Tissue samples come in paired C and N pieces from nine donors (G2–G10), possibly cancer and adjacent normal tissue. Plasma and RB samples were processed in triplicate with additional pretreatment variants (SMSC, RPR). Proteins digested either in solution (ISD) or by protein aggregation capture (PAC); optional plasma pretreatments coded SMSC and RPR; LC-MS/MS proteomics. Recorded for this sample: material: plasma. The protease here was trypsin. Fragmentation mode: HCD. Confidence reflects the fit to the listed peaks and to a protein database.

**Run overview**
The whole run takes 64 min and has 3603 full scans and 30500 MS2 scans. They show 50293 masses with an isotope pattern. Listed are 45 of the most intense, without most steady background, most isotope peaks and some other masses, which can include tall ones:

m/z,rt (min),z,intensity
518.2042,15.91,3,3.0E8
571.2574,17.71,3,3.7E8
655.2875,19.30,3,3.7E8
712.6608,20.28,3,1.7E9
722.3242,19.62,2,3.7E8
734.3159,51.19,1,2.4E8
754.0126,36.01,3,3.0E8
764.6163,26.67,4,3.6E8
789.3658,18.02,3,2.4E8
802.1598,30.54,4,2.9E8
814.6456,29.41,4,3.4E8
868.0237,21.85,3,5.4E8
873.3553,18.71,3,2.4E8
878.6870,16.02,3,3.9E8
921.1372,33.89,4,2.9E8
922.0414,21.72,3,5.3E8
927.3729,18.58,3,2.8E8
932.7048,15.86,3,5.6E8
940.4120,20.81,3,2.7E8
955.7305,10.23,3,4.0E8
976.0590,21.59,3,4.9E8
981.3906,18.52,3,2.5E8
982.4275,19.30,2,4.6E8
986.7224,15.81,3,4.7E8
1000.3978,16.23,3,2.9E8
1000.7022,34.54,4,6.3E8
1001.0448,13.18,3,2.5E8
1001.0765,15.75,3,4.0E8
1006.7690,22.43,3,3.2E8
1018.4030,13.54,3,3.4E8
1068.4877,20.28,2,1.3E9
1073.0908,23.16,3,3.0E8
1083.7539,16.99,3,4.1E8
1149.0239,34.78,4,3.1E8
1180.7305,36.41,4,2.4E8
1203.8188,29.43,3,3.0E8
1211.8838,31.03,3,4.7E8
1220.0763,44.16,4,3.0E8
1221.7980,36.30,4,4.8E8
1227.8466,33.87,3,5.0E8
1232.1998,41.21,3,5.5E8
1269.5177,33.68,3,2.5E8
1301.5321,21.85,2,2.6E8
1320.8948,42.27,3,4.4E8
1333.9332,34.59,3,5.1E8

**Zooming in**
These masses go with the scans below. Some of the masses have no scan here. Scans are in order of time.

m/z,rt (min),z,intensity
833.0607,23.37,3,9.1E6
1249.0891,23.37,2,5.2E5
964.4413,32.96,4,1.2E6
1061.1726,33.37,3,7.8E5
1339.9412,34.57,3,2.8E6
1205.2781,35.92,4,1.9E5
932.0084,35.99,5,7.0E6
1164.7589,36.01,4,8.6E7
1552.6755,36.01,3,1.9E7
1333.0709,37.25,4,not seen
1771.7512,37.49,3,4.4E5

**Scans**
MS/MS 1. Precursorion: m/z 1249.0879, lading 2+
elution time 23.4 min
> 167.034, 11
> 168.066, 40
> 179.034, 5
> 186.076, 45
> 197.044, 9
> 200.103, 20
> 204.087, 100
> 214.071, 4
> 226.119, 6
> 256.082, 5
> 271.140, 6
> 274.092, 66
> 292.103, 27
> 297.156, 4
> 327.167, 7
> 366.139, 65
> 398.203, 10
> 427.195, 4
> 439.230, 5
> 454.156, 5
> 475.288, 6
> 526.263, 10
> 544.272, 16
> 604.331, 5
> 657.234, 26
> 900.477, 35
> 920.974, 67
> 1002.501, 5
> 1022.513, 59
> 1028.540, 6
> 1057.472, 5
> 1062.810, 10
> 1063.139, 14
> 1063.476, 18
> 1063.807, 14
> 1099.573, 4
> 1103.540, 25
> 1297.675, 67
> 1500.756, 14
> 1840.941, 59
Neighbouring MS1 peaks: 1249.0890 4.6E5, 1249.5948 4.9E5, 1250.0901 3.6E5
Proposed peptides:
  AQASSVPTAQPQAEGSLAK with O-linked sugar of composition HexNAc1Hex1NeuAc1 (+656.228 Da); the site is not settled (prob. 0.90)
Identified fragments:
> 167.034, 11 [n/a]
> 168.066, 40 [HexNAc-2H2O oxonium]
> 179.034, 5 [n/a]
> 186.076, 45 [HexNAc-H2O oxonium]
> 197.044, 9 [n/a]
> 200.103, 20 [b2]
> 204.087, 100 [HexNAc oxonium]
> 214.071, 4 [n/a]
> 226.119, 6 [int(QP)]
> 256.082, 5 [n/a]
> 271.140, 6 [b3]
> 274.092, 66 [NeuAc-H2O oxonium]
> 292.103, 27 [NeuAc oxonium]
> 297.156, 4 [int(AQP)]
> 327.167, 7 [n/a]
> 366.139, 65 [HexHexNAc oxonium]
> 398.203, 10 [int(PTAQ)]
> 427.195, 4 [b5-H2O]
> 439.230, 5 [n/a]
> 454.156, 5 [n/a]
> 475.288, 6 [y5]
> 526.263, 10 [b6-H2O]
> 544.272, 16 [b6]
> 604.331, 5 [y6]
> 657.234, 26 [HexHexNAcNeuAc oxonium]
> 900.477, 35 [y9]
> 920.974, 67 [Y0^2]
> 1002.501, 5 [n/a]
> 1022.513, 59 [Y1^2]
> 1028.540, 6 [y10]
> 1057.472, 5 [n/a]
> 1062.810, 10 [n/a]
> 1063.139, 14 [n/a]
> 1063.476, 18 [n/a]
> 1063.807, 14 [n/a]
> 1099.573, 4 [y11]
> 1103.540, 25 [n/a]
> 1297.675, 67 [y13]
> 1500.756, 14 [n/a]
> 1840.941, 59 [Y0]

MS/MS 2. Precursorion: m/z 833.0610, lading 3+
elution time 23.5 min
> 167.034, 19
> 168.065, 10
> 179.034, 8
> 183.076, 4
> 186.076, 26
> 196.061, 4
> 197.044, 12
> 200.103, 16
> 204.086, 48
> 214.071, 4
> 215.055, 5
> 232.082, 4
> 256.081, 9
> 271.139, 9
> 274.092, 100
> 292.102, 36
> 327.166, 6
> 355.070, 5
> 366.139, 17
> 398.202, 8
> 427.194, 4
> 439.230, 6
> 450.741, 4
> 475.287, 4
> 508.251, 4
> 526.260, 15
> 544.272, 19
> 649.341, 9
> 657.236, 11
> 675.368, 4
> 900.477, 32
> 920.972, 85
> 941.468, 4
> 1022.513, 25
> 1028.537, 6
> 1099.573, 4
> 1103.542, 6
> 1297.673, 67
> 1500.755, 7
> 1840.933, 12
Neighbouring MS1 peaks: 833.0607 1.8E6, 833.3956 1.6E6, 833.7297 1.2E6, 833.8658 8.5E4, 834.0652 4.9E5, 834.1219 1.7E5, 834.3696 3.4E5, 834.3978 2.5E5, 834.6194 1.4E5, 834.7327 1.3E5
Proposed peptides:
  AQASSVPTAQPQAEGSLAK plus O-linked sugar of composition HexNAc1Hex1NeuAc1 (+656.228 Da), site not determined (prob. 0.90)
Identified fragments:
> 167.034, 19 [n/a]
> 168.065, 10 [HexNAc-2H2O oxonium]
> 179.034, 8 [n/a]
> 183.076, 4 [b2-NH3]
> 186.076, 26 [HexNAc-H2O oxonium]
> 196.061, 4 [n/a]
> 197.044, 12 [n/a]
> 200.103, 16 [b2]
> 204.086, 48 [HexNAc oxonium]
> 214.071, 4 [n/a]
> 215.055, 5 [n/a]
> 232.082, 4 [n/a]
> 256.081, 9 [n/a]
> 271.139, 9 [b3]
> 274.092, 100 [NeuAc-H2O oxonium]
> 292.102, 36 [NeuAc oxonium]
> 327.166, 6 [n/a]
> 355.070, 5 [n/a]
> 366.139, 17 [HexHexNAc oxonium]
> 398.202, 8 [int(PTAQ)]
> 427.194, 4 [b5-H2O]
> 439.230, 6 [n/a]
> 450.741, 4 [y9^2]
> 475.287, 4 [y5]
> 508.251, 4 [n/a]
> 526.260, 15 [b6-H2O]
> 544.272, 19 [b6]
> 649.341, 9 [y13^2]
> 657.236, 11 [HexHexNAcNeuAc oxonium]
> 675.368, 4 [y7]
> 900.477, 32 [y9]
> 920.972, 85 [Y0^2]
> 941.468, 4 [b10]
> 1022.513, 25 [Y1^2]
> 1028.537, 6 [y10]
> 1099.573, 4 [y11]
> 1103.542, 6 [n/a]
> 1297.673, 67 [y13]
> 1500.755, 7 [n/a]
> 1840.933, 12 [Y0]

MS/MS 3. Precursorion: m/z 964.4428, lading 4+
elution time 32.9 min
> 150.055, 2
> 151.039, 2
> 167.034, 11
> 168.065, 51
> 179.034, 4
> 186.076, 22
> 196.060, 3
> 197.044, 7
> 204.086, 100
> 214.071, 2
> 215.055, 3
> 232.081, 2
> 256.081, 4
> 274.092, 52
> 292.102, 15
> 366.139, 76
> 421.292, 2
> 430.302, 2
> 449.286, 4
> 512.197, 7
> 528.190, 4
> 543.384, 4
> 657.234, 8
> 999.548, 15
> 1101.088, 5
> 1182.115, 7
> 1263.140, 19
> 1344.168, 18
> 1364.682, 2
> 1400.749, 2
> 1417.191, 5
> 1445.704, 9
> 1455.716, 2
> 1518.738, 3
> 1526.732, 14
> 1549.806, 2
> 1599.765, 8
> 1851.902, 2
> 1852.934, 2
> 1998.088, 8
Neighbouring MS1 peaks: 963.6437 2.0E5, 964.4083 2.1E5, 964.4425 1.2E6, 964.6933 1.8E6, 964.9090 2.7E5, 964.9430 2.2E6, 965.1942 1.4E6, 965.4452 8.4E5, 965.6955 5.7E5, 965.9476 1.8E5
Proposed peptides:
  VVLHPN[Glycan:HexNAc4Hex5Fuc1NeuAc1]YSQVDIGLIK (prob. 0.90)
Identified fragments:
> 150.055, 2 [n/a]
> 151.039, 2 [n/a]
> 167.034, 11 [n/a]
> 168.065, 51 [HexNAc-2H2O oxonium]
> 179.034, 4 [n/a]
> 186.076, 22 [HexNAc-H2O oxonium]
> 196.060, 3 [n/a]
> 197.044, 7 [n/a]
> 204.086, 100 [HexNAc oxonium]
> 214.071, 2 [n/a]
> 215.055, 3 [n/a]
> 232.081, 2 [n/a]
> 256.081, 4 [n/a]
> 274.092, 52 [NeuAc-H2O oxonium]
> 292.102, 15 [NeuAc oxonium]
> 366.139, 76 [HexHexNAc oxonium]
> 421.292, 2 [a4]
> 430.302, 2 [y4]
> 449.286, 4 [b4]
> 512.197, 7 [HexHexNAcFuc oxonium]
> 528.190, 4 [Hex2HexNAc oxonium]
> 543.384, 4 [y5]
> 657.234, 8 [HexHexNAcNeuAc oxonium]
> 999.548, 15 [Y1^2]
> 1101.088, 5 [Y2^2]
> 1182.115, 7 [Y3^2]
> 1263.140, 19 [Y4^2]
> 1344.168, 18 [Y5^2]
> 1364.682, 2 [n/a]
> 1400.749, 2 [n/a]
> 1417.191, 5 [n/a]
> 1445.704, 9 [n/a]
> 1455.716, 2 [n/a]
> 1518.738, 3 [n/a]
> 1526.732, 14 [n/a]
> 1549.806, 2 [n/a]
> 1599.765, 8 [n/a]
> 1851.902, 2 [n/a]
> 1852.934, 2 [n/a]
> 1998.088, 8 [Y1]

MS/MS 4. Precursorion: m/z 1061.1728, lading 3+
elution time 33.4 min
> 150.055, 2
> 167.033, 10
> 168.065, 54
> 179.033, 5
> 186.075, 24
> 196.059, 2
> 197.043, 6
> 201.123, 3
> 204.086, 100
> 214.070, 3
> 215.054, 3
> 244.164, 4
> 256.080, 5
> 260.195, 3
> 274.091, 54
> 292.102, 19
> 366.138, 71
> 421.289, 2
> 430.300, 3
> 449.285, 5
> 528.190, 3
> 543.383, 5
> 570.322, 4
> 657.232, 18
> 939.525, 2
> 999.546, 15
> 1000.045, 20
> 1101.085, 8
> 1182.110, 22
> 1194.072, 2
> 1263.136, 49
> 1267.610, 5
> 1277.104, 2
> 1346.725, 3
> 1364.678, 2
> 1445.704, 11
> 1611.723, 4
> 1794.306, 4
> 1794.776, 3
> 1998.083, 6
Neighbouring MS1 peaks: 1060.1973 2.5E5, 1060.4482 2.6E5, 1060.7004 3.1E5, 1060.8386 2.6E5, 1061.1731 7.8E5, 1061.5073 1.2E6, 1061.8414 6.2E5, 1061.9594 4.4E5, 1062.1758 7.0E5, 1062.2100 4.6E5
Proposed peptides:
  VVLHPN[Glycan:HexNAc3Hex3NeuAc1]YSQVDIGLIK (prob. 0.90)
Identified fragments:
> 150.055, 2 [n/a]
> 167.033, 10 [n/a]
> 168.065, 54 [HexNAc-2H2O oxonium]
> 179.033, 5 [n/a]
> 186.075, 24 [HexNAc-H2O oxonium]
> 196.059, 2 [n/a]
> 197.043, 6 [n/a]
> 201.123, 3 [n/a]
> 204.086, 100 [HexNAc oxonium]
> 214.070, 3 [n/a]
> 215.054, 3 [n/a]
> 244.164, 4 [n/a]
> 256.080, 5 [n/a]
> 260.195, 3 [y2]
> 274.091, 54 [NeuAc-H2O oxonium]
> 292.102, 19 [NeuAc oxonium]
> 366.138, 71 [HexHexNAc oxonium]
> 421.289, 2 [a4]
> 430.300, 3 [y4]
> 449.285, 5 [b4]
> 528.190, 3 [Hex2HexNAc oxonium]
> 543.383, 5 [y5]
> 570.322, 4 [n/a]
> 657.232, 18 [HexHexNAcNeuAc oxonium]
> 939.525, 2 [n/a]
> 999.546, 15 [Y1^2]
> 1000.045, 20 [Y1^2 iso1]
> 1101.085, 8 [Y2^2]
> 1182.110, 22 [Y3^2]
> 1194.072, 2 [n/a]
> 1263.136, 49 [Y4^2]
> 1267.610, 5 [n/a]
> 1277.104, 2 [n/a]
> 1346.725, 3 [y12]
> 1364.678, 2 [n/a]
> 1445.704, 11 [n/a]
> 1611.723, 4 [n/a]
> 1794.306, 4 [n/a]
> 1794.776, 3 [n/a]
> 1998.083, 6 [Y1]

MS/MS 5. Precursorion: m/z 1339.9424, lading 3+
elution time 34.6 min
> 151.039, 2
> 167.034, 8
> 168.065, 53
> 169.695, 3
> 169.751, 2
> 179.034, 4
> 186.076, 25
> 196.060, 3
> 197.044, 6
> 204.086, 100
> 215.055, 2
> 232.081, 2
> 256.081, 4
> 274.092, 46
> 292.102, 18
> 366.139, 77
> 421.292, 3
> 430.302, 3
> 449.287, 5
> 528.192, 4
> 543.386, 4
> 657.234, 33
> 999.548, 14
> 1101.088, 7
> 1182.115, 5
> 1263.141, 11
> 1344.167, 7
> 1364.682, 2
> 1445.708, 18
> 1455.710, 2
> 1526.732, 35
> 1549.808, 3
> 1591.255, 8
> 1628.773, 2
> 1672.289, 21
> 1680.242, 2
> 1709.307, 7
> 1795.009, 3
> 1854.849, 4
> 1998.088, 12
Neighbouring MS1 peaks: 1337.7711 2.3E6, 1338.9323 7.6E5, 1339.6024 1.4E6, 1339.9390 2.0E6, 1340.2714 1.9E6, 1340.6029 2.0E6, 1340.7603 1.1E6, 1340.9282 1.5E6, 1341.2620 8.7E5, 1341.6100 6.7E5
Proposed peptides:
  VVLHPNYSQVDIGLIK with an N-glycan of about 2223 Da, composition not settled (prob. 0.90)
Identified fragments:
> 151.039, 2 [n/a]
> 167.034, 8 [n/a]
> 168.065, 53 [HexNAc-2H2O oxonium]
> 169.695, 3 [n/a]
> 169.751, 2 [n/a]
> 179.034, 4 [n/a]
> 186.076, 25 [HexNAc-H2O oxonium]
> 196.060, 3 [n/a]
> 197.044, 6 [n/a]
> 204.086, 100 [HexNAc oxonium]
> 215.055, 2 [n/a]
> 232.081, 2 [n/a]
> 256.081, 4 [n/a]
> 274.092, 46 [n/a]
> 292.102, 18 [n/a]
> 366.139, 77 [HexHexNAc oxonium]
> 421.292, 3 [a4]
> 430.302, 3 [y4]
> 449.287, 5 [b4]
> 528.192, 4 [Hex2HexNAc oxonium]
> 543.386, 4 [y5]
> 657.234, 33 [n/a]
> 999.548, 14 [Y1^2]
> 1101.088, 7 [Y2^2]
> 1182.115, 5 [Y3^2]
> 1263.141, 11 [Y4^2]
> 1344.167, 7 [Y5^2]
> 1364.682, 2 [n/a]
> 1445.708, 18 [n/a]
> 1455.710, 2 [n/a]
> 1526.732, 35 [n/a]
> 1549.808, 3 [n/a]
> 1591.255, 8 [n/a]
> 1628.773, 2 [n/a]
> 1672.289, 21 [n/a]
> 1680.242, 2 [n/a]
> 1709.307, 7 [n/a]
> 1795.009, 3 [Y0]
> 1854.849, 4 [n/a]
> 1998.088, 12 [Y1]

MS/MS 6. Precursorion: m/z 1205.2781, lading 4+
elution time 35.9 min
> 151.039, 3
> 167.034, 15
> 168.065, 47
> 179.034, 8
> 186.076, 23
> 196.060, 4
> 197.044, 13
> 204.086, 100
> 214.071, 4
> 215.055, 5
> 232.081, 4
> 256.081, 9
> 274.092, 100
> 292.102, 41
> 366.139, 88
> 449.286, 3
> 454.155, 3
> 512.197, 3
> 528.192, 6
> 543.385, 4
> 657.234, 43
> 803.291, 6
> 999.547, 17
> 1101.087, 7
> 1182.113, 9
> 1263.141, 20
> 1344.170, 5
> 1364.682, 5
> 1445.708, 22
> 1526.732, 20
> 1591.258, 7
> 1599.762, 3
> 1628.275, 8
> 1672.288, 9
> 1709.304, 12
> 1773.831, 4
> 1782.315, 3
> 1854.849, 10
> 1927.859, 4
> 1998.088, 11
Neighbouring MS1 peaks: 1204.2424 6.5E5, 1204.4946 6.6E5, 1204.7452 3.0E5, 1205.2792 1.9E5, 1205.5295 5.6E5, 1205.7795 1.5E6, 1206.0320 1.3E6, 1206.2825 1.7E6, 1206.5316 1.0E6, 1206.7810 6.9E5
Proposed peptides: not identified

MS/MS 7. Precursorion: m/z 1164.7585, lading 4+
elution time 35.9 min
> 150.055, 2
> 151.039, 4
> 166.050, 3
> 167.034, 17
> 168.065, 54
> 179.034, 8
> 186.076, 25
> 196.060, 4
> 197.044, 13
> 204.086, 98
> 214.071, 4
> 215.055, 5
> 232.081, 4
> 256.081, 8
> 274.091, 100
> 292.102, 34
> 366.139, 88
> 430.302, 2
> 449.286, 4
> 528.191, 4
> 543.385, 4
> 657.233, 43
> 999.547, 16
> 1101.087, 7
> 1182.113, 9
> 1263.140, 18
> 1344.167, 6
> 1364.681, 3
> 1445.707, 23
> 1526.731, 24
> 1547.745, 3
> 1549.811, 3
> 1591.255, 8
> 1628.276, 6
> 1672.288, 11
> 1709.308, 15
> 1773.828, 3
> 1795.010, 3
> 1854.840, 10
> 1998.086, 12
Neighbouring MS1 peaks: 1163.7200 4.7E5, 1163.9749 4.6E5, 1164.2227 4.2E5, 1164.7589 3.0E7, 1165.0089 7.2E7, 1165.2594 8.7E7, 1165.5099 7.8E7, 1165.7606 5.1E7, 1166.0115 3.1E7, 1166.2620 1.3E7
Proposed peptides:
  VVLHPN[Glycan:HexNAc5Hex6NeuAc3]YSQVDIGLIK (prob. 0.90)
Identified fragments:
> 150.055, 2 [n/a]
> 151.039, 4 [n/a]
> 166.050, 3 [n/a]
> 167.034, 17 [n/a]
> 168.065, 54 [HexNAc-2H2O oxonium]
> 179.034, 8 [n/a]
> 186.076, 25 [HexNAc-H2O oxonium]
> 196.060, 4 [n/a]
> 197.044, 13 [n/a]
> 204.086, 98 [HexNAc oxonium]
> 214.071, 4 [n/a]
> 215.055, 5 [n/a]
> 232.081, 4 [n/a]
> 256.081, 8 [n/a]
> 274.091, 100 [NeuAc-H2O oxonium]
> 292.102, 34 [NeuAc oxonium]
> 366.139, 88 [HexHexNAc oxonium]
> 430.302, 2 [y4]
> 449.286, 4 [b4]
> 528.191, 4 [Hex2HexNAc oxonium]
> 543.385, 4 [y5]
> 657.233, 43 [HexHexNAcNeuAc oxonium]
> 999.547, 16 [Y1^2]
> 1101.087, 7 [Y2^2]
> 1182.113, 9 [Y3^2]
> 1263.140, 18 [Y4^2]
> 1344.167, 6 [Y5^2]
> 1364.681, 3 [n/a]
> 1445.707, 23 [n/a]
> 1526.731, 24 [n/a]
> 1547.745, 3 [n/a]
> 1549.811, 3 [n/a]
> 1591.255, 8 [n/a]
> 1628.276, 6 [n/a]
> 1672.288, 11 [n/a]
> 1709.308, 15 [n/a]
> 1773.828, 3 [n/a]
> 1795.010, 3 [Y0]
> 1854.840, 10 [n/a]
> 1998.086, 12 [Y1]

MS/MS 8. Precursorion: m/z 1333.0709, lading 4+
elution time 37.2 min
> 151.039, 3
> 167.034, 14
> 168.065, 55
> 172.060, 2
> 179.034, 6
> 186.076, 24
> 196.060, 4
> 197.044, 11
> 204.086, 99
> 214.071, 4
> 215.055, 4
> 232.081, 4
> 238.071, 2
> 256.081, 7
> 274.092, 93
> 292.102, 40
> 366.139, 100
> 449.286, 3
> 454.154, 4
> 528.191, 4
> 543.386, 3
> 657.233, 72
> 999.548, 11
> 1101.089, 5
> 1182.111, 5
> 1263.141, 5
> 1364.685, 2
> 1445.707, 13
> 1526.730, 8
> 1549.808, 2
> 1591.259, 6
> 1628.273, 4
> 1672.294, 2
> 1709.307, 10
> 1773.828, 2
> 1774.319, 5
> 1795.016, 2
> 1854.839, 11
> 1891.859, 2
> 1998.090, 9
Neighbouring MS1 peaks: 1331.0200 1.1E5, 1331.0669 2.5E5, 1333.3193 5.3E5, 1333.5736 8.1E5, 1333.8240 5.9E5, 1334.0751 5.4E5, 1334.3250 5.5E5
Proposed peptides: none found

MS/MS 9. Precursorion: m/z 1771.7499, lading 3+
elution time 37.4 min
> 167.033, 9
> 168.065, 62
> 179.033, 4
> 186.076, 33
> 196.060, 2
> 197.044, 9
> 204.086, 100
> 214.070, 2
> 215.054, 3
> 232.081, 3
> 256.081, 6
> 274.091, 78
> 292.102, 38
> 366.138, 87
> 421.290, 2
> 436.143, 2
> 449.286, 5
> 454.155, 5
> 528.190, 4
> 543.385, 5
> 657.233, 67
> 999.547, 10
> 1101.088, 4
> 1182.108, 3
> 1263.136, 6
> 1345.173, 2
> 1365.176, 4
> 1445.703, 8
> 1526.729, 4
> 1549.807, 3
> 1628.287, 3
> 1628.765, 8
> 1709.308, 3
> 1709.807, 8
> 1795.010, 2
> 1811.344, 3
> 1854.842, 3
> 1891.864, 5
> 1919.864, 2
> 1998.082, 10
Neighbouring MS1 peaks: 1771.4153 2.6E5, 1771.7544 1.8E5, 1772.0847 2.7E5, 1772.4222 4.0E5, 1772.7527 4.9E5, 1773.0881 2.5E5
Proposed peptides: not identified

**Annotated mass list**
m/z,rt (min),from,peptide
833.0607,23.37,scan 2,AQASSVPTAQPQAEGSLAK with O-linked sugar of composition HexNAc1Hex1NeuAc1 (+656.228 Da); the site is not settled
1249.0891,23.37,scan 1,AQASSVPTAQPQAEGSLAK with O-linked sugar of composition HexNAc1Hex1NeuAc1 (+656.228 Da) (unlocalised)
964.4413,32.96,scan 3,VVLHPN[Glycan:HexNAc4Hex5Fuc1NeuAc1]YSQVDIGLIK
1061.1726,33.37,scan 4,VVLHPN[Glycan:HexNAc3Hex3NeuAc1]YSQVDIGLIK
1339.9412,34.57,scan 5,VVLHPNYSQVDIGLIK plus an N-glycan near 2223 Da; its composition is open
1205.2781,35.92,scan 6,unknown
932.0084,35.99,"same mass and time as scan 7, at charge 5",VVLHPN[Glycan:HexNAc5Hex6NeuAc3]YSQVDIGLIK
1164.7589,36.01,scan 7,VVLHPN[Glycan:HexNAc5Hex6NeuAc3]YSQVDIGLIK
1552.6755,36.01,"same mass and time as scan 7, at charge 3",VVLHPN[Glycan:HexNAc5Hex6NeuAc3]YSQVDIGLIK
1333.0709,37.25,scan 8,unknown
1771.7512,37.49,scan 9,unknown